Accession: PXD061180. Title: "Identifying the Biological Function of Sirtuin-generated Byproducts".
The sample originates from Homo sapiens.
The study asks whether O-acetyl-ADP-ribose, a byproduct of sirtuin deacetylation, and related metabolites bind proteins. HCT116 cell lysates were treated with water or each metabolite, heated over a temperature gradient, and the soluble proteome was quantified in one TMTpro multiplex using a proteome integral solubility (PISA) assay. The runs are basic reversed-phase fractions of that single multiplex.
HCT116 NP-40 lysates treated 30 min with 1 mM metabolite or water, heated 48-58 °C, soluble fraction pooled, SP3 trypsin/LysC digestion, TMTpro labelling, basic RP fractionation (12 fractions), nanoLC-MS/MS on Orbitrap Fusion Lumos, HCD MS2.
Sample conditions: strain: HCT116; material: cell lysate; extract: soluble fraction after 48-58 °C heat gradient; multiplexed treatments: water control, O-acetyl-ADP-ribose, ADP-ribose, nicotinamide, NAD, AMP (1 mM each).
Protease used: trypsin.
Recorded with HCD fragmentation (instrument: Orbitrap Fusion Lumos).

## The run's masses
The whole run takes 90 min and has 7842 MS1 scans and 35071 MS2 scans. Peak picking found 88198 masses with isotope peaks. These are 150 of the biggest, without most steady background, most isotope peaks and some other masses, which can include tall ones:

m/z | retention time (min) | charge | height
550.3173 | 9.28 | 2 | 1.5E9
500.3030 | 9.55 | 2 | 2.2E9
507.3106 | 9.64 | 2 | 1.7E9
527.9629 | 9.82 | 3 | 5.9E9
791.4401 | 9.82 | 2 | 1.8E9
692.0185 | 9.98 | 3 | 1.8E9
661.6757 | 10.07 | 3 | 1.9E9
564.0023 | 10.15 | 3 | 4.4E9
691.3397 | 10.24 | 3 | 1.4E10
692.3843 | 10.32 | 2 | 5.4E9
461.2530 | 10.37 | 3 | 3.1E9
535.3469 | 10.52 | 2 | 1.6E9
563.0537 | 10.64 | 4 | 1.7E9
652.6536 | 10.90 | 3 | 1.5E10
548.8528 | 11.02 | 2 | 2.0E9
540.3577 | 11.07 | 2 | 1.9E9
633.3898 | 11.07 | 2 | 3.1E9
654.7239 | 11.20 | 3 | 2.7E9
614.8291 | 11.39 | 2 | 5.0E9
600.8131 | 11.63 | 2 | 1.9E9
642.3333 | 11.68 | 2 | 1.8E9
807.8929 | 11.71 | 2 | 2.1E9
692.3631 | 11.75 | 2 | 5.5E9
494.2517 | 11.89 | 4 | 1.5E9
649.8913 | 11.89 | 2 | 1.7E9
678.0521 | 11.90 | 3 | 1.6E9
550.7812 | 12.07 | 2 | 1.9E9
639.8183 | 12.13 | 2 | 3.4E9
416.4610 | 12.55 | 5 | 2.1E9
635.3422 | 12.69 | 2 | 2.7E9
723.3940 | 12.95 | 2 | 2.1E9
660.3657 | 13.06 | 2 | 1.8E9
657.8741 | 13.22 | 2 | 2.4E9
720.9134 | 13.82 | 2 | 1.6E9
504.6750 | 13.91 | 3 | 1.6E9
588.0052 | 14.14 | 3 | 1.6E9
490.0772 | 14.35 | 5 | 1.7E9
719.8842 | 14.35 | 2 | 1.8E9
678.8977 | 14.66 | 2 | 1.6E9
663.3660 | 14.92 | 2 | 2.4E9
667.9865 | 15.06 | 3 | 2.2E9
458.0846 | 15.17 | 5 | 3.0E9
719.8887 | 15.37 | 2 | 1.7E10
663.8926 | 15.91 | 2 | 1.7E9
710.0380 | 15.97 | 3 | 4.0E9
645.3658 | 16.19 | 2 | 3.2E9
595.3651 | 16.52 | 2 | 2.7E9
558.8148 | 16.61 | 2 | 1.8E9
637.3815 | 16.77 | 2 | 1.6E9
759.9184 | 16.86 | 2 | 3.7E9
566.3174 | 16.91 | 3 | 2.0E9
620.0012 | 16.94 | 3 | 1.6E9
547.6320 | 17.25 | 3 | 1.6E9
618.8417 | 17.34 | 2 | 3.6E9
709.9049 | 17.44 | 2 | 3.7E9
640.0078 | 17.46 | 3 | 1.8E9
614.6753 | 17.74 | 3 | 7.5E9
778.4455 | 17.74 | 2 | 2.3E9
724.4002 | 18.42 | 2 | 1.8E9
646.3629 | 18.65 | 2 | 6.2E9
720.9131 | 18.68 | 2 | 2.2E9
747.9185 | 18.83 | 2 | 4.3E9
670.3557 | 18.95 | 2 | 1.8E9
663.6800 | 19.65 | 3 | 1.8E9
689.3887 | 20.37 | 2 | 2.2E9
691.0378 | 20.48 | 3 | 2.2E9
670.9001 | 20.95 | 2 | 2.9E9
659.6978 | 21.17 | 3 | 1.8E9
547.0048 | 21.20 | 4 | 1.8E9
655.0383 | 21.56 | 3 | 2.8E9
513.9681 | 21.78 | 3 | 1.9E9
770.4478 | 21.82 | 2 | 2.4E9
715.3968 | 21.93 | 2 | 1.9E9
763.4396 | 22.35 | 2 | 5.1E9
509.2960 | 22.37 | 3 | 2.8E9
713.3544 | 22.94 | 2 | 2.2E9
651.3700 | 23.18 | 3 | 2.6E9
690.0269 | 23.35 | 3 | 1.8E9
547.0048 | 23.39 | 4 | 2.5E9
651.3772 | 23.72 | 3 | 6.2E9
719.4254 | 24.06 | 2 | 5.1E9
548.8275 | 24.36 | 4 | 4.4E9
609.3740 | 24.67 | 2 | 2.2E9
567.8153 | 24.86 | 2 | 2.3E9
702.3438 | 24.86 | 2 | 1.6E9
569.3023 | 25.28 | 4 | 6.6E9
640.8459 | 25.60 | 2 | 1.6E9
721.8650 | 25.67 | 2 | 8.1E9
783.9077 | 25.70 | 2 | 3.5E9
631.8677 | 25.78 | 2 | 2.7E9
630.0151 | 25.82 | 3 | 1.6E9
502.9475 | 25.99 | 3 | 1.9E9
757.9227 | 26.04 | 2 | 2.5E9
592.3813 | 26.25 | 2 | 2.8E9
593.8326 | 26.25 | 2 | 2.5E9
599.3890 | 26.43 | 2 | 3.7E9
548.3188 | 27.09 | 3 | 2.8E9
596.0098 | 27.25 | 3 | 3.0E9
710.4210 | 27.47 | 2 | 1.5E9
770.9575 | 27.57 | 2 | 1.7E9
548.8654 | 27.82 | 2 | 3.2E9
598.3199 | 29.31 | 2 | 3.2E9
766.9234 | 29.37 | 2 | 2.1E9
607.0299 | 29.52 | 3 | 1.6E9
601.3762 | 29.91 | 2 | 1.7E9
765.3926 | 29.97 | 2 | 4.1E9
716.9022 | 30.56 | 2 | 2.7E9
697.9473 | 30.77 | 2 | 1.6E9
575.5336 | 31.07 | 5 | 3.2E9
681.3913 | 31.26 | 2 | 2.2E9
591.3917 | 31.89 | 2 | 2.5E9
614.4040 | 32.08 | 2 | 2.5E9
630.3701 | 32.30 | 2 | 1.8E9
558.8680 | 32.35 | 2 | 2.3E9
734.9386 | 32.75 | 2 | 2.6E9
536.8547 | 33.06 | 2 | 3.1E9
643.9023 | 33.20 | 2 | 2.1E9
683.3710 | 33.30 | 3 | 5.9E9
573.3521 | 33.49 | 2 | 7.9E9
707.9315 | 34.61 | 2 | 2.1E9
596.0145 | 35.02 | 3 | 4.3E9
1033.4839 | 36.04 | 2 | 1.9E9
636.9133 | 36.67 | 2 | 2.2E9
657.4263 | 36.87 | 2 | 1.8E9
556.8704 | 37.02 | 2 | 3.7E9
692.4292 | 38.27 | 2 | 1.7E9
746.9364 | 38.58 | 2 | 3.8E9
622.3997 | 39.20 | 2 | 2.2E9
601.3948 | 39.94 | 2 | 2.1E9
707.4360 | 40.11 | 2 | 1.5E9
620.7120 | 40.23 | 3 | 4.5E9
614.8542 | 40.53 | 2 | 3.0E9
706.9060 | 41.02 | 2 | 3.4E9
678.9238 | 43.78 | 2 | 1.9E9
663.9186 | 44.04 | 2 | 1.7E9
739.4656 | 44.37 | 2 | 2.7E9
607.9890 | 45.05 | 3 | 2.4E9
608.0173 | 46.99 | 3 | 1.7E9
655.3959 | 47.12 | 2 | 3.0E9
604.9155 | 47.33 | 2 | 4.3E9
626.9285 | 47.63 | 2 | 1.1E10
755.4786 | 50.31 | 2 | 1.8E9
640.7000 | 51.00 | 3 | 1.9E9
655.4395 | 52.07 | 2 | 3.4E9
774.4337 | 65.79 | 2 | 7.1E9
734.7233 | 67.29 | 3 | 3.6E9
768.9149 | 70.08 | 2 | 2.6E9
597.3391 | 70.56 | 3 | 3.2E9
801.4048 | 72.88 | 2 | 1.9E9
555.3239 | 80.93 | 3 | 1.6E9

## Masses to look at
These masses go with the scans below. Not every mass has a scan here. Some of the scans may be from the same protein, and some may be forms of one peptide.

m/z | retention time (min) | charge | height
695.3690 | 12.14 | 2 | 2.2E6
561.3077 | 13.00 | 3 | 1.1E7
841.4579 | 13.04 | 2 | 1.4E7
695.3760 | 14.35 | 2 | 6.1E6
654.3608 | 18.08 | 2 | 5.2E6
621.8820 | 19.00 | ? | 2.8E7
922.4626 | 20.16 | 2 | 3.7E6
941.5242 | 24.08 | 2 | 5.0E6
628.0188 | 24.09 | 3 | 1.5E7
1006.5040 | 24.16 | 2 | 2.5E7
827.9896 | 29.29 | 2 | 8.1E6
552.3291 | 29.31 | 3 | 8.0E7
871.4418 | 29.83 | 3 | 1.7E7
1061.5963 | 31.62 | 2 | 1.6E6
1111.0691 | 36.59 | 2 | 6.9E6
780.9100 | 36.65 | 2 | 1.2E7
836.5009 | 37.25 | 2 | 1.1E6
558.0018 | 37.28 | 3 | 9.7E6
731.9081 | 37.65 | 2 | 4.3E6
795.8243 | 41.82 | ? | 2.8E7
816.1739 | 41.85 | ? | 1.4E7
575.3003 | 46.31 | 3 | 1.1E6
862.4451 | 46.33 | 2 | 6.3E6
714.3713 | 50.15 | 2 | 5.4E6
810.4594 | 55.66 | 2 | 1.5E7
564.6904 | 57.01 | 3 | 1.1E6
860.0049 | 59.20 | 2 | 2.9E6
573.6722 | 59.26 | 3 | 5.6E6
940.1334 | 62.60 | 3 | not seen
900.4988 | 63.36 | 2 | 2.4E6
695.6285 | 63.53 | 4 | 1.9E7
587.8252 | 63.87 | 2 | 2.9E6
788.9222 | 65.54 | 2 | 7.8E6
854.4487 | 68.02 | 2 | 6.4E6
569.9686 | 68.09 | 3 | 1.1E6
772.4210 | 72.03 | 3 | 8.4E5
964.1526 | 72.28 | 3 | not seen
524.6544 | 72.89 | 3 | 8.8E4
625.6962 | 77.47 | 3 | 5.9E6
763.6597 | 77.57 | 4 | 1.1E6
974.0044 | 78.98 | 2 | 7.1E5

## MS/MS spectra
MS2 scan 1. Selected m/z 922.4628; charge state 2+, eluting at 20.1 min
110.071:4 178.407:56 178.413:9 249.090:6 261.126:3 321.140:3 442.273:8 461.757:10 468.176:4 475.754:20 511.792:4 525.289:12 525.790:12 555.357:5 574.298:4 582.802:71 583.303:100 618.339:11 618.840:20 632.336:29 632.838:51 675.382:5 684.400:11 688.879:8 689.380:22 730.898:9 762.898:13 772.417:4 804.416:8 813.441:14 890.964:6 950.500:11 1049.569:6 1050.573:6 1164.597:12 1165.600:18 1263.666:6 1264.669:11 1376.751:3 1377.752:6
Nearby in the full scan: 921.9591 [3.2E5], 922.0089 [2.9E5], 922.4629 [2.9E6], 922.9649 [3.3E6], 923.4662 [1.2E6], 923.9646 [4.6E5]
Candidate peptides:
1) [TMTpro]-HLEEHVDVLM[Oxidation]TSN, 99%
Protein: 26S proteasome non-ATPase regulatory subunit 14 (PSMD14, O00487)
What each peak is:
  583.303 b7++ iso1
  582.802 b7++
  632.336 b8++
  813.441 b4
  525.790 b6++ iso1
  525.289 b6++
  1164.597 b7
  684.400 b3
  950.500 b5
  442.273 b1
  688.879 b9++
  1263.666 b8
  1050.573 b6 iso1
  1049.569 b6
  555.357 b2
  110.071 imm. H
  468.176 y4
  321.140 y3
  1376.751 b9

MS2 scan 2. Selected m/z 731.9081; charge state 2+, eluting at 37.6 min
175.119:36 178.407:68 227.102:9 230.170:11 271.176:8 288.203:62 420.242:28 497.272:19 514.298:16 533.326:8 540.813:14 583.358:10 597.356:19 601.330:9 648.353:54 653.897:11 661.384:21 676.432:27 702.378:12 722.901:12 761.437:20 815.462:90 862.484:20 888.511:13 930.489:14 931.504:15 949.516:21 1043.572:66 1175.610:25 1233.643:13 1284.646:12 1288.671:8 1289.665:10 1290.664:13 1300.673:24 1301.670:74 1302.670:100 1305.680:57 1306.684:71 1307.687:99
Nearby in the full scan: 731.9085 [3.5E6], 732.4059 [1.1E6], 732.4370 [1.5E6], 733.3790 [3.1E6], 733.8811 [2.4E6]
Candidate peptides:
1) [TMTpro]-DLDITSPELR, 99%
Protein: E3 ubiquitin-protein ligase TRIM21 (TRIM21, P19474)
What each peak is:
  815.462 y7
  1043.572 y9
  288.203 y2
  648.353 b3
  175.119 y1
  420.242 b1
  1175.610 b8
  949.516 b6
  761.437 b4
  862.484 b5
  497.272 y4-NH3
  514.298 y4
  931.504 b6-H2O
  930.489 y8
  702.378 y6
  722.901 p-H2O++
  227.102 int PE
  601.330 y5
  271.176 y2-NH3
  533.326 b2

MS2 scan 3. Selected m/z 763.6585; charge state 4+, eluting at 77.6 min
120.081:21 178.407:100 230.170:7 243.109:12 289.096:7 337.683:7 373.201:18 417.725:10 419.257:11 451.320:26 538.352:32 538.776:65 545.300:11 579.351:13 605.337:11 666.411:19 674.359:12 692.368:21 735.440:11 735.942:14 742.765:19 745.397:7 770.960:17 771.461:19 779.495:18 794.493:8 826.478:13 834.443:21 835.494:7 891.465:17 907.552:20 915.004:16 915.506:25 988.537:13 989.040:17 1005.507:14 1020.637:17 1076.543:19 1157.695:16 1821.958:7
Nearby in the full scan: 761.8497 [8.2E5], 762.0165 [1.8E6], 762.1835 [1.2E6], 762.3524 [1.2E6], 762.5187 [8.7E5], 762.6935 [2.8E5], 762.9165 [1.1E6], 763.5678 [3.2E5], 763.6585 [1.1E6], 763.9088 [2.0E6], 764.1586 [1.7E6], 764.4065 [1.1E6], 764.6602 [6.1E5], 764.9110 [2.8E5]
Candidate peptides:
1) [TMTpro]-NWSAAGNAFC[Carbamidomethyl]QAAQLHLQLQSK[TMTpro], 99%
Protein: Alpha-soluble NSF attachment protein (NAPA, P54920)
What each peak is:
  538.352 y2
  451.320 y1
  915.506 y13++ iso1
  692.368 b3
  834.443 b5
  120.081 imm. F
  907.552 y5
  771.461 y11++ iso1
  666.411 y3
  1076.543 b8
  779.495 y4
  1020.637 y6
  770.960 y11++
  891.465 b6
  989.040 y14++ iso1
  1157.695 y7
  915.004 y13++
  1005.507 b7
  735.942 y10++ iso1
  988.537 y14++
  579.351 y7++
  826.478 y12-NH3++
  243.109 int AGN
  674.359 b3-H2O
  735.440 y10++
  605.337 b2
  419.257 b1
  745.397 b4-H2O
  289.096 int C[Carbamidomethyl]Q

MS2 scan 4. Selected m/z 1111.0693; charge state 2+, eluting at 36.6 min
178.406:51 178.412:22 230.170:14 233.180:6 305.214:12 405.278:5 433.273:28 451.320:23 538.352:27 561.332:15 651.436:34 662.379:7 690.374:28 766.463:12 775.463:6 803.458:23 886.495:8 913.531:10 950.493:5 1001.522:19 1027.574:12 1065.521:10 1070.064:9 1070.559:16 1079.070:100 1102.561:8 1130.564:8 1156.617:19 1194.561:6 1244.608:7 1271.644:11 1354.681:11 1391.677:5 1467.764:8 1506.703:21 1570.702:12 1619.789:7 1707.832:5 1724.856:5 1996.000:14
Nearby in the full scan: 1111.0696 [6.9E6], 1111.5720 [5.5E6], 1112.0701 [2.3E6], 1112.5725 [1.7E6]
Candidate peptides:
1) [TMTpro]-QQELM[Oxidation]DENFDLSK[TMTpro], 99%
Protein: Calcium-binding and coiled-coil domain-containing protein 2 (CALCOCO2, Q13137)
What each peak is:
  1079.070 p-CH4SO++
  651.436 y3
  433.273 b1
  690.374 b3
  538.352 y2
  803.458 b4
  451.320 y1
  1506.703 b10-CH4SO
  1001.522 b6-CH4SO
  1156.617 y7
  561.332 b2
  766.463 y4
  1027.574 y6
  305.214 cleaved tag
  1570.702 b10
  1271.644 y8
  1354.681 y9-CH4SO
  913.531 y5
  1065.521 b6
  1102.561 p-NH3++
  1467.764 y10-CH4SO
  1130.564 b7-CH4SO
  886.495 b5-CH4SO
  662.379 a3
  1244.608 b8-CH4SO
  1619.789 b11-CH4SO
  1194.561 b7
  775.463 a4
  1724.856 y12-CH4SO
  950.493 b5
  1391.677 b9-CH4SO
  405.278 a1

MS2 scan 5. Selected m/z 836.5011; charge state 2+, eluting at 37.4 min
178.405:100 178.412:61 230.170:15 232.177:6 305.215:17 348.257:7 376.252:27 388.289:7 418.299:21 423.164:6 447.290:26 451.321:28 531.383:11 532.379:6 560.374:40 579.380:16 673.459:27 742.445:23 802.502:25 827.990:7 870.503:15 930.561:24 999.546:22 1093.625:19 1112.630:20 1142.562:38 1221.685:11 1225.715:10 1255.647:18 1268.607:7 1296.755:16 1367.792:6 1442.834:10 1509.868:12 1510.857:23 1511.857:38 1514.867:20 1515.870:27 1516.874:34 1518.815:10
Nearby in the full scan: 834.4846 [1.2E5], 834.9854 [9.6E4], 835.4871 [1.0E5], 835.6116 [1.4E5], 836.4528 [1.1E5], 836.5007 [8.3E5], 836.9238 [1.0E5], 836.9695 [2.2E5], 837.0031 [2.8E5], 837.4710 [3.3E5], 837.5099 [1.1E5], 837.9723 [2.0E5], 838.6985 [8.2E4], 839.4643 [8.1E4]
Candidate peptides:
1) [TMTpro]-AALLEQYQK[TMTpro], 99%
Protein: Alpha-soluble NSF attachment protein (NAPA, P54920)
What each peak is:
  560.374 b3
  451.321 y1
  673.459 b4
  376.252 b1
  447.290 b2
  802.502 b5
  930.561 b6
  742.445 y3
  999.546 y5
  1112.630 y6
  1093.625 b7
  305.215 cleaved tag
  579.380 y2
  1296.755 y8
  870.503 y4
  1221.685 b8
  1225.715 y7
  348.257 a1
  827.990 p-NH3++
  532.379 a3

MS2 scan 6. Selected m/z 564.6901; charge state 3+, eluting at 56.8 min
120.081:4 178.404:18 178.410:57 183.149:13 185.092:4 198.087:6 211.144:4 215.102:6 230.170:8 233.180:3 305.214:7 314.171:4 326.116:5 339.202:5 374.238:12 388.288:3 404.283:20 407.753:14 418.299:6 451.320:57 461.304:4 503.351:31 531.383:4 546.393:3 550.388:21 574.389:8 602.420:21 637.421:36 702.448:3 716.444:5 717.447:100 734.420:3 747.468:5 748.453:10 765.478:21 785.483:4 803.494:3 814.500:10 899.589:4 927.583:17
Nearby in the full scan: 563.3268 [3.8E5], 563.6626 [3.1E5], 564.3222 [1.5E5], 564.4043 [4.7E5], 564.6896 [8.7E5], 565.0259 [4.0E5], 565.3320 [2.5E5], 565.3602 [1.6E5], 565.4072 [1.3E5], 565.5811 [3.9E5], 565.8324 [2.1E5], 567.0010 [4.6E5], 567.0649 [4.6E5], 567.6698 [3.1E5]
Candidate peptides:
1) [TMTpro]-VVVDPIQSVK[TMTpro], 99%
Protein: 26S proteasome non-ATPase regulatory subunit 14 (PSMD14, O00487)
What each peak is:
  717.447 b4
  451.320 y1
  637.421 y3
  503.351 b2
  602.420 b3
  550.388 y2
  765.478 y4
  404.283 b1
  927.583 b6
  183.149 int PI-CO
  374.238 y4-H2O++
  814.500 b5
  748.453 y4-NH3
  305.214 cleaved tag
  215.102 int VD
  339.202 int PIQ
  747.468 y4-H2O
  314.171 int VVD
  211.144 int PI
  899.589 a6

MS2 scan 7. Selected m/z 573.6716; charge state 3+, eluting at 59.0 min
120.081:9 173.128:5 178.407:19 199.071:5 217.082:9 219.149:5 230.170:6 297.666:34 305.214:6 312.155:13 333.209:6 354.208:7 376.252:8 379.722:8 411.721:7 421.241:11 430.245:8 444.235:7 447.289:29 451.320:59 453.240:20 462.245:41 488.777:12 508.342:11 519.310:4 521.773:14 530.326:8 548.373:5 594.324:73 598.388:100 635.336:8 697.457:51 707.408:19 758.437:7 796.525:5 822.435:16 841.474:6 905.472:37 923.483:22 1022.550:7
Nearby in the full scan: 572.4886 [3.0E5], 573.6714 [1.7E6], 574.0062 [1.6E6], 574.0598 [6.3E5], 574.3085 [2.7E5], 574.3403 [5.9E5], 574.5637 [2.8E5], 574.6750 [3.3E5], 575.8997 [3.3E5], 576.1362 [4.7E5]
Candidate peptides:
1) [TMTpro]-AAM[Oxidation]LDTVVFK[TMTpro], 99%
Protein: 26S proteasome non-ATPase regulatory subunit 14 (PSMD14, O00487)
What each peak is:
  598.388 y2
  594.324 b3
  451.320 y1
  697.457 y3
  905.472 b6-H2O
  447.289 b2
  923.483 b6
  707.408 b4
  822.435 b5
  217.082 int DT
  120.081 imm. F
  376.252 b1
  530.326 b3-CH4SO
  1022.550 b7
  758.437 b5-CH4SO
  305.214 cleaved tag
  796.525 y4
  199.071 int DT-H2O

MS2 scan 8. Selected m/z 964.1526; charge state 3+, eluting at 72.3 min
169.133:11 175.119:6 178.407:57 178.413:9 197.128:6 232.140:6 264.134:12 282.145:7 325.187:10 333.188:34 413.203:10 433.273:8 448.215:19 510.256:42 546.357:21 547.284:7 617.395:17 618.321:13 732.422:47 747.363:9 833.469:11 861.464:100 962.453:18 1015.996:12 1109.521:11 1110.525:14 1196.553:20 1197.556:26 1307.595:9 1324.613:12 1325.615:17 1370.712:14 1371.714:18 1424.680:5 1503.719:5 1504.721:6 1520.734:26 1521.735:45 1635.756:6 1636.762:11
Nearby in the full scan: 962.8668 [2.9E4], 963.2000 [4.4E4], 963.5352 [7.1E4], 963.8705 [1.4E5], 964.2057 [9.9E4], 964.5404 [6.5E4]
Candidate peptides:
1) [TMTpro]-GALADEPPSLDPVQSFSQEAVDTGR, 99%
Protein: Chondroitin sulfate proteoglycan 4 (CSPG4, Q6UVK1)
What each peak is:
  861.464 b6
  732.422 b5
  1521.735 y14 iso1
  510.256 int PPSLD
  333.188 y3
  1520.734 y14
  1197.556 y11 iso1
  546.357 b3
  1196.553 y11
  448.215 y4
  1371.714 b11 iso1
  962.453 y9
  617.395 b4
  1325.615 y12 iso1
  1110.525 y10 iso1
  1370.712 b11
  618.321 y6
  264.134 int PPS-H2O
  1324.613 y12
  1636.762 y15 iso1
  833.469 a6
  169.133 int PV-CO
  1109.521 y10
  325.187 int PVQ
  413.203 int PSLD
  747.363 y7
  1307.595 y12-NH3
  433.273 b2
  282.145 int PPS
  547.284 y5
  1635.756 y15
  197.128 int PV
  1504.721 y14-NH3 iso1
  232.140 y2
  175.119 y1
  1503.719 y14-NH3

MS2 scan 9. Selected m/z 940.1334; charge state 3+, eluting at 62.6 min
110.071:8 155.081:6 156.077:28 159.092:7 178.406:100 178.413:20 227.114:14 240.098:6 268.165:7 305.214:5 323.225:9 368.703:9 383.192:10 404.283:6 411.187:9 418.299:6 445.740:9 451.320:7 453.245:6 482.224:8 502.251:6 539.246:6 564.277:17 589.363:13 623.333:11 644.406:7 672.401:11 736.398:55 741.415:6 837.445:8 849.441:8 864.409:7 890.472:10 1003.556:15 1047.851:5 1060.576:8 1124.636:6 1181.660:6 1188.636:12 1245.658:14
Candidate peptides:
1) [TMTpro]-LGGGM[Oxidation]PGLGQGPPTDAPAVDTAEQVY, 90%
Protein: 26S proteasome non-ATPase regulatory subunit 14 (PSMD14, O00487)
What each peak is:
  736.398 b5
  1003.556 b8
  1245.658 b11
  589.363 b4
  1188.636 b10
  672.401 b5-CH4SO
  890.472 b7
  383.192 int PAVD
  411.187 int PPTD
  1060.576 b9
  482.224 int PPTDA
  268.165 int PGL
  453.245 int PGLGQ
  1124.636 b10-CH4SO
  1181.660 b11-CH4SO
  418.299 b1
  305.214 cleaved tag

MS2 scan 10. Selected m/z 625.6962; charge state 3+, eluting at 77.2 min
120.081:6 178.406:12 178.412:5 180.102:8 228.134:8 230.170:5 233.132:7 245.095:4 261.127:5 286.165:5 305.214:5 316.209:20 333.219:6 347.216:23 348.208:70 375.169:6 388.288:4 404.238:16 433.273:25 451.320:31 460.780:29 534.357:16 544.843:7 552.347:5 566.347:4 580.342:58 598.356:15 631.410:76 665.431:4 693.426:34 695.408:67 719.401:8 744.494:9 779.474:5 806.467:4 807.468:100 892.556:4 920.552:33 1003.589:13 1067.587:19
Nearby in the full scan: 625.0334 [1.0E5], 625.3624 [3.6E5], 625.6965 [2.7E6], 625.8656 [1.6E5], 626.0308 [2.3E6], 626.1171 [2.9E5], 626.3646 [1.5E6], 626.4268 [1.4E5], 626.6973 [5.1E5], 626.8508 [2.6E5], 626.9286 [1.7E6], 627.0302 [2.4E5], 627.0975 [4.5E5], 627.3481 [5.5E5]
Candidate peptides:
1) [TMTpro]-QFINLM[Oxidation]LPM[Oxidation]K[TMTpro], 99%
Protein: DNA-dependent protein kinase catalytic subunit (PRKDC, P78527)
What each peak is:
  807.468 b4
  631.410 y3-CH4SO
  348.208 y3++
  695.408 y3
  580.342 b2
  693.426 b3
  920.552 b5
  451.320 y1
  433.273 b1
  316.209 y3-CH4SO++
  1067.587 b6
  534.357 y2-CH4SO
  598.356 y2
  1003.589 b6-CH4SO
  744.494 y4-CH4SO
  228.134 int IN
  233.132 int LM[Oxidation]-CO
  120.081 imm. F
  375.169 int NLM[Oxidation]
  305.214 cleaved tag
  552.347 a2
  261.127 int LM[Oxidation]
  779.474 a4
  665.431 a3
  892.556 a5
  245.095 int PM[Oxidation]

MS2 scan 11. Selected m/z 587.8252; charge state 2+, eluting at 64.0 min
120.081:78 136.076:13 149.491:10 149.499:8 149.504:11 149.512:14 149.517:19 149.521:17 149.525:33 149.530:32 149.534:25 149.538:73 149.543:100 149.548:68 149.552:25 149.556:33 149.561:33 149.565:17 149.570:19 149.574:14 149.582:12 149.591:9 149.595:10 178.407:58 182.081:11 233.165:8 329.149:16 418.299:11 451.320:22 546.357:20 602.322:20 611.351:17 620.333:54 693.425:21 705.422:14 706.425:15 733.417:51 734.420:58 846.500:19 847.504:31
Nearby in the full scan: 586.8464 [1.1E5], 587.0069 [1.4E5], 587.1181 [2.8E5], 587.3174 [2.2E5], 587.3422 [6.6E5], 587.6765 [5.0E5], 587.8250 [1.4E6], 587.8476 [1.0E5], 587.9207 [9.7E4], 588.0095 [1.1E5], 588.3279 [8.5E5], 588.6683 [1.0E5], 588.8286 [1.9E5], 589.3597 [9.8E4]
Candidate peptides:
1) [TMTpro]-NGGSILFY, 95%
Protein: Lysosomal Pro-X carboxypeptidase (PRCP, P42785)
What each peak is:
  120.081 imm. F
  620.333 b4
  733.417 b5
  602.322 b4-H2O
  846.500 b6
  329.149 y2
  705.422 a5
  136.076 imm. Y
  182.081 y1

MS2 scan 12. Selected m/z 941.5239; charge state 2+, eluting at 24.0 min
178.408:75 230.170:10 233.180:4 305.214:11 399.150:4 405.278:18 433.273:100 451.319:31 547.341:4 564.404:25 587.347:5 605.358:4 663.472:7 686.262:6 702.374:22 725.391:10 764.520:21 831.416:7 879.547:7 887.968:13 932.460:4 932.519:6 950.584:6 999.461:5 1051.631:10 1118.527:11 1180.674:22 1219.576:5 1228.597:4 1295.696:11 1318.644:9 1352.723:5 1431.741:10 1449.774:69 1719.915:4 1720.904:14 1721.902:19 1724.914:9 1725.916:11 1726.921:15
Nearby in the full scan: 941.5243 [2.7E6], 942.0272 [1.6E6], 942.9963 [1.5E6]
Candidate peptides:
1) [TMTpro]-QPGN[Deamidated]ETADTVLK[TMTpro], 99%
Protein: Prefoldin subunit 3 (VBP1, P61758)
What each peak is:
  433.273 b1
  1449.774 y11
  451.319 y1
  564.404 y2
  1180.674 y8
  702.374 b4
  764.520 y4
  405.278 a1
  1118.527 b8
  1295.696 y9
  305.214 cleaved tag
  1051.631 y7
  725.391 y11++
  1318.644 b10
  879.547 y5
  663.472 y3
  831.416 b5
  932.519 p-H2O++
  950.584 y6
  587.347 b3
  1352.723 y10
  1219.576 b9
  932.460 b6
  399.150 int PGN[Deamidated]E

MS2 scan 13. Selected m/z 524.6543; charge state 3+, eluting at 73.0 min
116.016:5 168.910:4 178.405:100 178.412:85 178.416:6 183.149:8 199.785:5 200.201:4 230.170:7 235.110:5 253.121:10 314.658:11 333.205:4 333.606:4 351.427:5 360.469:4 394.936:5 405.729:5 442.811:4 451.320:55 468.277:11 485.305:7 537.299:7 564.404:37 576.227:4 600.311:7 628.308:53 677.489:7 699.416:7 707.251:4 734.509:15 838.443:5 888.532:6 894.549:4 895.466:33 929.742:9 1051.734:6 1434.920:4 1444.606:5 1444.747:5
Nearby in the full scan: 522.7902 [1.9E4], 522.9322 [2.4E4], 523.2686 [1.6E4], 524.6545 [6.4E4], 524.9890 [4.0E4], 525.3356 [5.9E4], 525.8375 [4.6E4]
Candidate peptides:
1) [TMTpro]-YC[Carbamidomethyl]PLGLLK[TMTpro], 99%
Protein: Cysteine-rich motor neuron 1 protein (CRIM1, Q9NZV1)
What each peak is:
  451.320 y1
  628.308 b2
  564.404 y2
  895.466 b5
  734.509 y4
  468.277 b1
  677.489 y3
  600.311 a2
  838.443 b4

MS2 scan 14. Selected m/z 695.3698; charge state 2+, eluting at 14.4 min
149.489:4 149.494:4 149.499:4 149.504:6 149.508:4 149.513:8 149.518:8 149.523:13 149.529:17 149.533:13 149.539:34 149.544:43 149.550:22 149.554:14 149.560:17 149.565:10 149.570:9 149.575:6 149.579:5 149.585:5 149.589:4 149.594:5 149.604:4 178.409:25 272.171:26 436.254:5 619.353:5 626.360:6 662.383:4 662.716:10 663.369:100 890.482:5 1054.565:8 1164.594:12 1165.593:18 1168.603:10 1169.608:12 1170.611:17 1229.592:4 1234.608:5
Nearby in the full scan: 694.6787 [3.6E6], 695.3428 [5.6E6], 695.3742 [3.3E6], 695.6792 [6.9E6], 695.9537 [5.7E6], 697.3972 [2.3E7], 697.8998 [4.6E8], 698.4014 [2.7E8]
Candidate peptides: not identified

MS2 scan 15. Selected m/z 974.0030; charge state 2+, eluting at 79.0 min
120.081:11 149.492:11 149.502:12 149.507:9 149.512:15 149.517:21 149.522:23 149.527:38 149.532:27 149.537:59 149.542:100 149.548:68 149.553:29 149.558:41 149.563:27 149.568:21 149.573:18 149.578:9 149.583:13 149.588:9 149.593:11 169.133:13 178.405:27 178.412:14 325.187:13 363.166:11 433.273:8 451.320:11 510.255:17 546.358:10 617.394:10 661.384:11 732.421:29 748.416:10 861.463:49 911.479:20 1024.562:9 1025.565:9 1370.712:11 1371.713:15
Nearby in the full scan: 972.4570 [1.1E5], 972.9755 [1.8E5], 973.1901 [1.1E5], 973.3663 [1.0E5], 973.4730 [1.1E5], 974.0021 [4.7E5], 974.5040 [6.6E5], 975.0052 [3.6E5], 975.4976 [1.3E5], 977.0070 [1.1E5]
Relative to scan 8, the neutral mass is about 943.44 Da lighter. Shared peaks include that scan's b2, b3, b4, b5, b6 and b11.
Candidate peptides:
1) [TMTpro]-GALADEPPSLDPVQSF, 75%
Protein: Chondroitin sulfate proteoglycan 4 (CSPG4, Q6UVK1), if the peptide is right
What each peak is:
  861.463 b6
  732.421 b5
  1371.713 b11 iso1
  363.166 y3-H2O
  120.081 imm. F
  1370.712 b11
  546.358 b3
  617.394 b4
  433.273 b2

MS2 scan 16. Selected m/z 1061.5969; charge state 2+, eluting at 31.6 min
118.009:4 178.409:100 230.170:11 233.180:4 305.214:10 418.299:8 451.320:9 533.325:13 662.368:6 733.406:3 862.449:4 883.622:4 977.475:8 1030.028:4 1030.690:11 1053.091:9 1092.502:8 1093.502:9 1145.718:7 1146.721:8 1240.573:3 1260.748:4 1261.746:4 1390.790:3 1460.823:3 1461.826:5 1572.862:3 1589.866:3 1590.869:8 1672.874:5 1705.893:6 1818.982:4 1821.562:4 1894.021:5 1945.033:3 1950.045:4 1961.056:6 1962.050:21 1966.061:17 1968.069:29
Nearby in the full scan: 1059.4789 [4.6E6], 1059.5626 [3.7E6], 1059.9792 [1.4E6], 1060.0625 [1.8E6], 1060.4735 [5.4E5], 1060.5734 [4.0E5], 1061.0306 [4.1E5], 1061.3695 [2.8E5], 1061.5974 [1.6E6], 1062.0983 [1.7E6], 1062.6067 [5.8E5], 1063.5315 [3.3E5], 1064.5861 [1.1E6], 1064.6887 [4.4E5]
Candidate peptides:
1) [TMTpro]-LDEAEDDFK[TMTpro]K[TMTpro], 99%
Protein: DnaJ homolog subfamily C member 3 (DNAJC3, Q13217)
What each peak is:
  533.325 b2
  1030.690 y3
  305.214 cleaved tag
  1093.502 b7 iso1
  451.320 y1
  1053.091 p-NH3++
  977.475 b6
  1092.502 b7
  418.299 b1
  1146.721 y4 iso1
  1145.718 y4
  662.368 b3
  1461.826 y7 iso1
  1261.746 y5 iso1
  883.622 y2
  1260.748 y5
  862.449 b5
  733.406 b4
  1460.823 y7
  1589.866 y8

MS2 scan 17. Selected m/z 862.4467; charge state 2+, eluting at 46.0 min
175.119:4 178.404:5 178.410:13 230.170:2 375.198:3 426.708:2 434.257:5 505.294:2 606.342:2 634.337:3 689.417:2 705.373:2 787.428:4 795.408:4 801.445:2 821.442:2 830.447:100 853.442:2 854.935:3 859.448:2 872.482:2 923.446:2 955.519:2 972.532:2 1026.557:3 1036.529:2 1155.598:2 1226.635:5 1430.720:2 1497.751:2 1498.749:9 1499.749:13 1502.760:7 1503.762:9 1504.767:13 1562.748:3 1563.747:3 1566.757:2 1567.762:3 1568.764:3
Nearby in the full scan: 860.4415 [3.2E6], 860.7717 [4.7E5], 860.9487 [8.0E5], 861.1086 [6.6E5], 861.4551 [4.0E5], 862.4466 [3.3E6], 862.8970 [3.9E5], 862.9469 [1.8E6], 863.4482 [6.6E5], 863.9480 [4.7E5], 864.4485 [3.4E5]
Candidate peptides:
1) [TMTpro]-EAEAM[Oxidation]ALLAEAER, 90%
Protein: Alpha-soluble NSF attachment protein (NAPA, P54920)
What each peak is:
  830.447 p-CH4SO++
  1226.635 y12-CH4SO
  434.257 b1
  175.119 y1
  1026.557 y10-CH4SO
  375.198 y3
  634.337 b3
  872.482 y8
  705.373 b4
  859.448 b6-CH4SO
  972.532 b7-CH4SO
  1155.598 y11-CH4SO
  955.519 y9-CH4SO
  1036.529 b7
  505.294 b2
  853.442 p-H2O++
  923.446 b6
  801.445 y7
  606.342 a3

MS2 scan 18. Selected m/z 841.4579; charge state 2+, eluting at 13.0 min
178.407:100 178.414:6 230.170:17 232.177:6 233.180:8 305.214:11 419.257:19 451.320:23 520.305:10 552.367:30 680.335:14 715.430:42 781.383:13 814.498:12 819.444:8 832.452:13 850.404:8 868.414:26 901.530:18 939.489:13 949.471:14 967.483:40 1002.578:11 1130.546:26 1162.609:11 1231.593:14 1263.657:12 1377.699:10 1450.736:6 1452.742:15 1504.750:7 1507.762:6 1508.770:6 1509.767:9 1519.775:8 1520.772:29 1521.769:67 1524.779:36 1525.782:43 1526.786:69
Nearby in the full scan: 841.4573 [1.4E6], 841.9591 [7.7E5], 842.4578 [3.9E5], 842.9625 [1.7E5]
Candidate peptides:
1) [TMTpro]-NTC[Carbamidomethyl]TSVYTK[TMTpro], 99%
Protein: DNA-dependent protein kinase catalytic subunit (PRKDC, P78527)
What each peak is:
  715.430 y3
  967.483 b6
  552.367 y2
  1130.546 b7
  868.414 b5
  451.320 y1
  419.257 b1
  901.530 y5
  1231.593 b8
  949.471 b6-H2O
  680.335 b3
  832.452 p-H2O++
  781.383 b4
  939.489 a6
  814.498 y4
  1263.657 y8
  1162.609 y7
  1002.578 y6
  305.214 cleaved tag
  520.305 b2
  850.404 b5-H2O

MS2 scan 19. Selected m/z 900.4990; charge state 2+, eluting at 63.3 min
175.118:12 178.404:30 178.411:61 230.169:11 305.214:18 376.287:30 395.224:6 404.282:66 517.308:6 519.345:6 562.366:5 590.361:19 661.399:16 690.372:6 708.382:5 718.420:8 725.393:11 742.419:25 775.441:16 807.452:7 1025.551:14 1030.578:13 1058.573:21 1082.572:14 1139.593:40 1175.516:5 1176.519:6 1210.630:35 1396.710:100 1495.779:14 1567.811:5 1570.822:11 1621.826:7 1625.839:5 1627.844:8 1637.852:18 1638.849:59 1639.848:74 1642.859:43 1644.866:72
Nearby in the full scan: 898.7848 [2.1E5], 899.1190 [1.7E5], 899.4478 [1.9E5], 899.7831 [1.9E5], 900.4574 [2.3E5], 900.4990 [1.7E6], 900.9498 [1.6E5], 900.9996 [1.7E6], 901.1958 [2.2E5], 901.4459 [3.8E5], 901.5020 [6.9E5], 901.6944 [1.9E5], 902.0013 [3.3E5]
Candidate peptides:
1) [TMTpro]-VWAGGPWPQGATLR, 99%
Protein: Chondroitin sulfate proteoglycan 4 (CSPG4, Q6UVK1)
What each peak is:
  1396.710 y13
  404.282 b1
  1139.593 y11
  1210.630 y12
  376.287 a1
  742.419 y7
  1058.573 b7
  590.361 b2
  305.214 cleaved tag
  775.441 b5
  661.399 b3
  1025.551 y9
  1082.572 y10
  1030.578 a7
  175.118 y1
  725.393 y7-NH3
  718.420 b4
  517.308 y5
  562.366 a2

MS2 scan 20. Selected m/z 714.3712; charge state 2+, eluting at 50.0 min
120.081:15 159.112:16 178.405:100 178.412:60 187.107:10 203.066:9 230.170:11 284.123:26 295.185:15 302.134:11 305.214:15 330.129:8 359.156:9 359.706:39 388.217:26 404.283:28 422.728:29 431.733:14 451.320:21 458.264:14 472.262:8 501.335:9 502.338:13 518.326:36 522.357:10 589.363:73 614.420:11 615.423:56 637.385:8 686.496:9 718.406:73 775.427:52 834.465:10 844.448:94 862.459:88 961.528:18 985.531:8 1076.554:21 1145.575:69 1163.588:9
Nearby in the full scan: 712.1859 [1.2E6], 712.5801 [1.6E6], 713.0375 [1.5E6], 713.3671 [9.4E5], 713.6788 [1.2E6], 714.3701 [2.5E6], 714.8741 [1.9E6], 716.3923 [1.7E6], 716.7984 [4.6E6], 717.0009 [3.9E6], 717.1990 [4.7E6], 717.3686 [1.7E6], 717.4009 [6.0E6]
Candidate peptides:
1) [TMTpro]-VNAEGSVDSVF, 99%
Protein: Adenylate kinase isoenzyme 1 (AK1, P00568)
What each peak is:
  844.448 b6-H2O
  862.459 b6
  589.363 b3
  718.406 b4
  1145.575 b9-H2O
  775.427 b5
  518.326 b2
  404.283 b1
  284.123 int SVD-H2O
  1076.554 b8
  961.528 b7
  159.112 int SV-CO
  120.081 imm. F
  305.214 cleaved tag
  302.134 int SVD
  834.465 a6
  187.107 int SV
  203.066 int DS
  1163.588 b9
  359.156 int GSVD

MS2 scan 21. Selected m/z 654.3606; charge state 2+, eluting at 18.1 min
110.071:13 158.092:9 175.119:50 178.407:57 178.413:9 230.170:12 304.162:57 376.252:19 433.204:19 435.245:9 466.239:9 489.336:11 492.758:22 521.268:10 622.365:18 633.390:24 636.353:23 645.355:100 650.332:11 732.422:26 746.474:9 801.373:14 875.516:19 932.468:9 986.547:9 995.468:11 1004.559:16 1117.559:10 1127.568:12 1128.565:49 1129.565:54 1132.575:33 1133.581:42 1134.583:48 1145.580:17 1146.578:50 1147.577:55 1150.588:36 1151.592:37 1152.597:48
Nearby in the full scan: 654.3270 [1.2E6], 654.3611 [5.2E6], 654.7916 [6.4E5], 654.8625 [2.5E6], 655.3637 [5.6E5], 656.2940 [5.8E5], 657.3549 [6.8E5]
Candidate peptides:
1) [TMTpro]-LSQLEEER, 99%
Protein: Protein FAM184A (FAM184A, Q8NB25)
What each peak is:
  645.355 p-H2O++
  304.162 y2
  175.119 y1
  633.390 b3
  875.516 b5
  433.204 y3
  1004.559 b6
  158.092 y1-NH3
  986.547 b6-H2O
  746.474 b4

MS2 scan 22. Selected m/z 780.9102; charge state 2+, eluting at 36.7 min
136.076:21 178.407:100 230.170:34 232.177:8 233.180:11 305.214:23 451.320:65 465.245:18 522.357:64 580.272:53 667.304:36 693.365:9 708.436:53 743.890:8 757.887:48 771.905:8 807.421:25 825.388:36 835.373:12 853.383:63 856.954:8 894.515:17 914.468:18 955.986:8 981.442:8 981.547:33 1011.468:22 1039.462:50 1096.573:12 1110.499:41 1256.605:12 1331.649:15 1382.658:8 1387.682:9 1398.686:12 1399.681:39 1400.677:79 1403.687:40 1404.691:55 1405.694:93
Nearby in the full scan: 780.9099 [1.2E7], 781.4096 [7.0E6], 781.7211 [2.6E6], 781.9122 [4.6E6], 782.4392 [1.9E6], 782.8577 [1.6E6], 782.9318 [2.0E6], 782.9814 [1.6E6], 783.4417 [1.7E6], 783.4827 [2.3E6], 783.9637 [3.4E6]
Candidate peptides:
1) [TMTpro]-C[Carbamidomethyl]DSWWAK[TMTpro], 99%
Protein: DNA-dependent protein kinase catalytic subunit (PRKDC, P78527)
What each peak is:
  451.320 y1
  522.357 y2
  853.383 b4
  580.272 b2
  708.436 y3
  1039.462 b5
  1110.499 b6
  667.304 b3
  825.388 a4
  981.547 y5
  305.214 cleaved tag
  1011.468 a5
  465.245 b1
  894.515 y4
  835.373 b4-H2O
  1096.573 y6
  771.905 p-H2O++

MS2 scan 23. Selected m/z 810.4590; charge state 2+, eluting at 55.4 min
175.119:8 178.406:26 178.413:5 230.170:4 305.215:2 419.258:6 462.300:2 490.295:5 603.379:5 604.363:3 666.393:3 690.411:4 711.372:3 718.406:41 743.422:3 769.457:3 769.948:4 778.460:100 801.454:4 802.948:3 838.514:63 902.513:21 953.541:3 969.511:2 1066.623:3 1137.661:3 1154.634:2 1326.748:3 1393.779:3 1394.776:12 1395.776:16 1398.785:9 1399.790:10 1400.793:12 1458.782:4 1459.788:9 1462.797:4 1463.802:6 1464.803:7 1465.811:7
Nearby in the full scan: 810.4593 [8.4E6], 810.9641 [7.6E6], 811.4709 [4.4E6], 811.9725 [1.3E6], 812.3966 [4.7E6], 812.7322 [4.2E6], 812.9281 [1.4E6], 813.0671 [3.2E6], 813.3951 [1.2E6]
Candidate peptides:
1) [TMTpro]-NALDPM[Oxidation]SVLLAR, 90%
Protein: Lysosomal Pro-X carboxypeptidase (PRCP, P42785)
What each peak is:
  778.460 p-CH4SO++
  838.514 y8-CH4SO
  718.406 b4
  902.513 y8
  175.119 y1
  419.258 b1
  490.295 b2
  603.379 b3
  801.454 p-H2O++
  690.411 a4
  953.541 y9-CH4SO
  1137.661 y11-CH4SO
  1066.623 y10-CH4SO
  305.215 cleaved tag
  462.300 a2

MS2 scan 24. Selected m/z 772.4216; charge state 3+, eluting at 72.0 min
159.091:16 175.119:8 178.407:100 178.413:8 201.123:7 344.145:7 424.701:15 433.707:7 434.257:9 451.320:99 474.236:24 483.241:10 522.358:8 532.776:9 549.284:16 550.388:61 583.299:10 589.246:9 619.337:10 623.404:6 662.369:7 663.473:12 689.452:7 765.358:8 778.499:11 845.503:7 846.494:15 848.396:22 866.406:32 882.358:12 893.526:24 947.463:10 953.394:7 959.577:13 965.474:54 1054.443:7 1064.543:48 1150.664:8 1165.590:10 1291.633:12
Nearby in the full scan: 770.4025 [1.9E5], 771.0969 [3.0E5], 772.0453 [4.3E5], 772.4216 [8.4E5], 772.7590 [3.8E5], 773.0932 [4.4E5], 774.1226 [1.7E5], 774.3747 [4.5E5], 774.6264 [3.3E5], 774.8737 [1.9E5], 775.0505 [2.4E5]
Candidate peptides:
1) [TMTpro]-EN[Deamidated]SETVVTGSLDDLVK[TMTpro], 99%
Protein: Superkiller complex protein 8 (SKIC8, Q9GZS3)
What each peak is:
  451.320 y1
  550.388 y2
  965.474 b6
  1064.543 b7
  866.406 b5
  893.526 y5
  848.396 b5-H2O
  549.284 b2
  663.473 y3
  1291.633 b10-H2O
  778.499 y4
  1165.590 b8
  947.463 b6-H2O
  434.257 b1
  765.358 b4
  1150.664 y8
  344.145 int LDD
  201.123 int TV

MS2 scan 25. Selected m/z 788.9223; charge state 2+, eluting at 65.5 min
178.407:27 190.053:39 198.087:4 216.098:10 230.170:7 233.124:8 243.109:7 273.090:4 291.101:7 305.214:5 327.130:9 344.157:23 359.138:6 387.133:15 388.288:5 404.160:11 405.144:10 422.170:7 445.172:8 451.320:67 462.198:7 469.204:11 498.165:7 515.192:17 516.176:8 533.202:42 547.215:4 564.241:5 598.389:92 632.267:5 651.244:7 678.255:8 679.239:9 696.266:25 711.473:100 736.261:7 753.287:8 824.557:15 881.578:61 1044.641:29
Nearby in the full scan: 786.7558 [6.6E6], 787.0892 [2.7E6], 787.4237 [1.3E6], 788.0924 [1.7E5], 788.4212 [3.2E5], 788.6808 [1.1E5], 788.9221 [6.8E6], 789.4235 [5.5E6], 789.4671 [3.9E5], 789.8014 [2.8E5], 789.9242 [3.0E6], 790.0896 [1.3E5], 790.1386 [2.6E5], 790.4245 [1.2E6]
Candidate peptides:
1) [Acetyl]-M[Oxidation]TNQYGILFK[TMTpro], 99%
Protein: Superkiller complex protein 8 (SKIC8, Q9GZS3)
What each peak is:
  711.473 y3
  598.389 y2
  451.320 y1
  881.578 y5
  533.202 b4
  190.053 b1
  1044.641 y6
  696.266 b5
  344.157 int TNQ
  515.192 b4-H2O
  824.557 y4
  387.133 b3-H2O
  469.204 b4-CH4SO
  216.098 int TN
  405.144 b3
  679.239 b5-NH3
  753.287 b6
  678.255 b5-H2O
  516.176 b4-NH3
  736.261 b6-NH3
  291.101 b2
  243.109 int NQ
  305.214 cleaved tag
  632.267 b5-CH4SO
  273.090 b2-H2O
  198.087 int TN-H2O

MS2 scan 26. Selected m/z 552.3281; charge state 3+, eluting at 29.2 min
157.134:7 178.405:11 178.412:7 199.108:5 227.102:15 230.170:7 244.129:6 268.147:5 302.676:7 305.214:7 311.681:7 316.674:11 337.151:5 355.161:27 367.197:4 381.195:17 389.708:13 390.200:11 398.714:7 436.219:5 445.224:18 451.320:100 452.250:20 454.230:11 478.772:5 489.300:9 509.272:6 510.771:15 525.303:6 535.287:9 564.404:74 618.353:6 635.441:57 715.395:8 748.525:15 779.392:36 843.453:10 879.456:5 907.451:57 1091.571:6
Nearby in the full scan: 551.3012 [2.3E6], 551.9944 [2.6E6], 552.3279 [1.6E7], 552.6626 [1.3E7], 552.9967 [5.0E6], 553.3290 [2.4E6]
Candidate peptides:
1) [TMTpro]-M[Oxidation]TPEQLAIK[TMTpro], 99%
Protein: 26S proteasome non-ATPase regulatory subunit 14 (PSMD14, O00487)
What each peak is:
  451.320 y1
  564.404 y2
  635.441 y3
  907.451 b5
  779.392 b4
  355.161 int PEQ
  452.250 b1
  748.525 y4
  227.102 int PE
  843.453 b5-CH4SO
  489.300 b2-CH4SO
  535.287 b2-H2O
  715.395 b4-CH4SO
  305.214 cleaved tag
  525.303 a2
  1091.571 b7
  199.108 int TP
  337.151 int PEQ-H2O
  879.456 a5

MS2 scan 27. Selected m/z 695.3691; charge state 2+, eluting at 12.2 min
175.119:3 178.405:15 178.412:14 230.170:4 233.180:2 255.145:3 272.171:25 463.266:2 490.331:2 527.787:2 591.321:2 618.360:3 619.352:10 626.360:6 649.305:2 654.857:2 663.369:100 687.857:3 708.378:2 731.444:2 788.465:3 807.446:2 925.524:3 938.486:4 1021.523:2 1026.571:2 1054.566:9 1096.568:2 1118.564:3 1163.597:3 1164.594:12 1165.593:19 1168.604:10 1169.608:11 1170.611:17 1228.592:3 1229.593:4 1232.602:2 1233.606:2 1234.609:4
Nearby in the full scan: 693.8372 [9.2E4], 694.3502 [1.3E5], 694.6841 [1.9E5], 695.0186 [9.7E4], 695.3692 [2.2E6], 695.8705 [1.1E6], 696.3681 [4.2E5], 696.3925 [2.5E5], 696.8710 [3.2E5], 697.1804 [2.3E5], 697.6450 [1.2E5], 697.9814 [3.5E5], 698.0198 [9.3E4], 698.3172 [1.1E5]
Candidate peptides:
1) [TMTpro]-M[Oxidation]MVLGHEPR, 85%
Protein: 26S proteasome non-ATPase regulatory subunit 14 (PSMD14, O00487)
What each peak is:
  663.369 p-CH4SO++
  272.171 y2
  1054.566 b7-CH4SO
  938.486 y8
  925.524 b6-CH4SO
  175.119 y1
  255.145 y2-NH3
  1118.564 b7
  788.465 b5-CH4SO
  618.360 b3-CH4SO
  708.378 y6
  731.444 b4-CH4SO
  807.446 y7

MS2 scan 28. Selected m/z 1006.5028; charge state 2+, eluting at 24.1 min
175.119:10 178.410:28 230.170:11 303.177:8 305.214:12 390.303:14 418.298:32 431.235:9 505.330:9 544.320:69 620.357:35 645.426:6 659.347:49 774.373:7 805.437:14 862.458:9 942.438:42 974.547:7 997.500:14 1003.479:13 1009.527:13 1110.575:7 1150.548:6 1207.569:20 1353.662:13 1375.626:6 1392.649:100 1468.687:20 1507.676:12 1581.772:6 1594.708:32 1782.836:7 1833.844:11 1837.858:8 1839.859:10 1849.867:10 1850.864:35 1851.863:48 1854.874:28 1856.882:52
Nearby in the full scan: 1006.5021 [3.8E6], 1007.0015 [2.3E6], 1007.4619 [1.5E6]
Candidate peptides:
1) [TMTpro]-LSDGQGFTQDDIQAGR, 99%
Protein: Chondroitin sulfate proteoglycan 4 (CSPG4, Q6UVK1)
What each peak is:
  1392.649 y13
  544.320 y5
  659.347 y6
  620.357 b3
  418.298 b1
  1594.708 y15
  1468.687 b11
  1207.569 y11
  997.500 p-H2O++
  390.303 a1
  805.437 b5
  1003.479 y9
  1009.527 b7
  1353.662 b10
  305.214 cleaved tag
  1507.676 y14
  175.119 y1
  431.235 y4
  862.458 b6
  505.330 b2
  303.177 y3
  774.373 y7
  1110.575 b8
  1581.772 b12
  1375.626 y13-NH3
  1150.548 y10

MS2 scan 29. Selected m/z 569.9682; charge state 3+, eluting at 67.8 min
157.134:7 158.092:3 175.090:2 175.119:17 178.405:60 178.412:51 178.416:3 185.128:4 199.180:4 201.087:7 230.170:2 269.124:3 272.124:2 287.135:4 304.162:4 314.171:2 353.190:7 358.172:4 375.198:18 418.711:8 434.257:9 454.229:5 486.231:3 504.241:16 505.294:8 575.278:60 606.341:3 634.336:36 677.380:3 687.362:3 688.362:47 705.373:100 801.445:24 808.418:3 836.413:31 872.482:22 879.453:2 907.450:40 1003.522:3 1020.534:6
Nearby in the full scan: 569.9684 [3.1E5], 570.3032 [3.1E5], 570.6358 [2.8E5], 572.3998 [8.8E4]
Compared with scan 17, this peptide measures about 16.00 Da lighter. The peaks in common include that scan's b1, b2, b3, b4, y1, y3, y7 and y8. Shifted by that mass: that scan's b6 to 907.450, b7 to 1020.534.
Candidate peptides:
1) [TMTpro]-EAEAMALLAEAER, 99%
Protein: Alpha-soluble NSF attachment protein (NAPA, P54920)
What each peak is:
  705.373 b4
  575.278 y5
  688.362 y6
  907.450 b6
  634.336 b3
  836.413 b5
  801.445 y7
  872.482 y8
  375.198 y3
  175.119 y1
  504.241 y4
  434.257 b1
  505.294 b2
  201.087 int AE
  157.134 int AL-CO
  1020.534 b7
  185.128 int AL
  287.135 y2-NH3
  304.162 y2
  358.172 y3-NH3
  677.380 a4
  486.231 y4-H2O
  687.362 b4-H2O
  158.092 y1-NH3
  808.418 a5
  1003.522 y9
  606.341 a3
  314.171 int LAE
  879.453 a6
  272.124 int AEA

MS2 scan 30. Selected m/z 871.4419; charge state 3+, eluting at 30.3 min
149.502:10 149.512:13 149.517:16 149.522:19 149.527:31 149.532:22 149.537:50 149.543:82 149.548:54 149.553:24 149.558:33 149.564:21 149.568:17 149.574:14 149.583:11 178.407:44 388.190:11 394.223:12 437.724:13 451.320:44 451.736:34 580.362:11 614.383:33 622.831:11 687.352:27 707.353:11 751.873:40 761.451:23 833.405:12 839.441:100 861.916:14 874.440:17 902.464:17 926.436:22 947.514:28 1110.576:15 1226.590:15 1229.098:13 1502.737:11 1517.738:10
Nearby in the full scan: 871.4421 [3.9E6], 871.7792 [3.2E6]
Candidate peptides:
1) [TMTpro]-DHAM[Oxidation]VPLEEAAQEYQEK[TMTpro], 90%
Protein: E3 ubiquitin-protein ligase TRIM21 (TRIM21, P19474)
What each peak is:
  451.320 y1
  874.440 b5
  1110.576 y6-H2O
  437.724 b5++
  707.353 b10++
  580.362 y2
  388.190 b4++

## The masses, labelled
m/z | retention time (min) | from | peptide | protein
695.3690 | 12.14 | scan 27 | [TMTpro]-M[Oxidation]MVLGHEPR | PSMD14
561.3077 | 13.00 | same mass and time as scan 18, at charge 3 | [TMTpro]-NTC[Carbamidomethyl]TSVYTK[TMTpro] | PRKDC
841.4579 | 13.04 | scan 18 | [TMTpro]-NTC[Carbamidomethyl]TSVYTK[TMTpro] | PRKDC
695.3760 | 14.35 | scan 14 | unknown | -
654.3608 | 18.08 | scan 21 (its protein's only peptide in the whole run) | [TMTpro]-LSQLEEER | FAM184A (rests on one peptide)
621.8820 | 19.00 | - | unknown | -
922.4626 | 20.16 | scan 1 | [TMTpro]-HLEEHVDVLM[Oxidation]TSN | PSMD14
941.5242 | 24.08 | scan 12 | [TMTpro]-QPGN[Deamidated]ETADTVLK[TMTpro] | VBP1
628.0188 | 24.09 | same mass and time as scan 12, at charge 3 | [TMTpro]-QPGN[Deamidated]ETADTVLK[TMTpro] | VBP1
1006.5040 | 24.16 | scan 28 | [TMTpro]-LSDGQGFTQDDIQAGR | CSPG4
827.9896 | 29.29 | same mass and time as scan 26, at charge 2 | [TMTpro]-M[Oxidation]TPEQLAIK[TMTpro] | PSMD14
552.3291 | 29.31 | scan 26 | [TMTpro]-M[Oxidation]TPEQLAIK[TMTpro] | PSMD14
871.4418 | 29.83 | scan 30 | [TMTpro]-DHAM[Oxidation]VPLEEAAQEYQEK[TMTpro] | TRIM21
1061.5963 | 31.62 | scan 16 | [TMTpro]-LDEAEDDFK[TMTpro]K[TMTpro] | DNAJC3
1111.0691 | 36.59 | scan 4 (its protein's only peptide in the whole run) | [TMTpro]-QQELM[Oxidation]DENFDLSK[TMTpro] | CALCOCO2 (rests on one peptide)
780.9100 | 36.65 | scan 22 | [TMTpro]-C[Carbamidomethyl]DSWWAK[TMTpro] | PRKDC
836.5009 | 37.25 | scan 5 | [TMTpro]-AALLEQYQK[TMTpro] | NAPA
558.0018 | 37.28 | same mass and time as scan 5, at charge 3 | [TMTpro]-AALLEQYQK[TMTpro] | NAPA
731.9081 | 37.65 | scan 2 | [TMTpro]-DLDITSPELR | TRIM21
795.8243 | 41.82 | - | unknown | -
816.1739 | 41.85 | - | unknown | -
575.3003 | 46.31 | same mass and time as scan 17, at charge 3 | [TMTpro]-EAEAM[Oxidation]ALLAEAER | NAPA
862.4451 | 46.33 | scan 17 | [TMTpro]-EAEAM[Oxidation]ALLAEAER | NAPA
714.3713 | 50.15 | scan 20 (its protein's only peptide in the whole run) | [TMTpro]-VNAEGSVDSVF | AK1 (rests on one peptide)
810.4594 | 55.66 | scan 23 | [TMTpro]-NALDPM[Oxidation]SVLLAR | PRCP
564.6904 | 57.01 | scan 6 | [TMTpro]-VVVDPIQSVK[TMTpro] | PSMD14
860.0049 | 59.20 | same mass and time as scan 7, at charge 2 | [TMTpro]-AAM[Oxidation]LDTVVFK[TMTpro] | PSMD14
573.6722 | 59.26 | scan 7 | [TMTpro]-AAM[Oxidation]LDTVVFK[TMTpro] | PSMD14
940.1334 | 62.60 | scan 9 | [TMTpro]-LGGGM[Oxidation]PGLGQGPPTDAPAVDTAEQVY | PSMD14
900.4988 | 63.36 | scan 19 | [TMTpro]-VWAGGPWPQGATLR | CSPG4
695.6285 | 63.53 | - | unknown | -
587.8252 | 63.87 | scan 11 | [TMTpro]-NGGSILFY | PRCP
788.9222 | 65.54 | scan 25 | [Acetyl]-M[Oxidation]TNQYGILFK[TMTpro] | SKIC8
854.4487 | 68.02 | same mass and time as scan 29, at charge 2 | [TMTpro]-EAEAMALLAEAER | NAPA
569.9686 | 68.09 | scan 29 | [TMTpro]-EAEAMALLAEAER | NAPA
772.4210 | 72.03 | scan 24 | [TMTpro]-EN[Deamidated]SETVVTGSLDDLVK[TMTpro] | SKIC8
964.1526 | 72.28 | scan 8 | [TMTpro]-GALADEPPSLDPVQSFSQEAVDTGR | CSPG4
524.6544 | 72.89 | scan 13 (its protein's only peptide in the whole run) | [TMTpro]-YC[Carbamidomethyl]PLGLLK[TMTpro] | CRIM1 (rests on one peptide)
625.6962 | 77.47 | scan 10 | [TMTpro]-QFINLM[Oxidation]LPM[Oxidation]K[TMTpro] | PRKDC
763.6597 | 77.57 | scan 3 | [TMTpro]-NWSAAGNAFC[Carbamidomethyl]QAAQLHLQLQSK[TMTpro] | NAPA
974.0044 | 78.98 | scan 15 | [TMTpro]-GALADEPPSLDPVQSF (uncertain) | CSPG4, if the peptide is right

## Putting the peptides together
- Scans 1, 6, 7, 9, 26 and 27: 6 peptides of 26S proteasome non-ATPase regulatory subunit 14 (PSMD14, O00487). These scans cover residues 7-32, 143-152, 167-175, 265-273, 283-295 and 301-310 of its 310 residues.
- Scans 2 and 30: 2 peptides of E3 ubiquitin-protein ligase TRIM21 (TRIM21, P19474). These scans cover residues 122-138 and 261-270 of its 475 residues.
- Scans 3, 5, 17 and 29: 3 peptides of Alpha-soluble NSF attachment protein (NAPA, P54920). These scans cover residues 7-19, 57-78 and 172-180 of its 295 residues.
- Scans 8, 19 and 28: 3 peptides of Chondroitin sulfate proteoglycan 4 (CSPG4, Q6UVK1). These scans cover residues 841-856, 1293-1317 and 2049-2062 of its 2322 residues. Scan 15 may belong here too.
- Scans 10, 18 and 22: 3 peptides of DNA-dependent protein kinase catalytic subunit (PRKDC, P78527). These scans cover residues 109-117, 1629-1635 and 3966-3975 of its 4128 residues.
- Scans 11 and 23: 2 peptides of Lysosomal Pro-X carboxypeptidase (PRCP, P42785). These scans cover residues 82-89 and 463-474 of its 496 residues.
- Scans 24 and 25: 2 peptides of Superkiller complex protein 8 (SKIC8, Q9GZS3). These scans cover residues 1-10 and 30-45 of its 305 residues.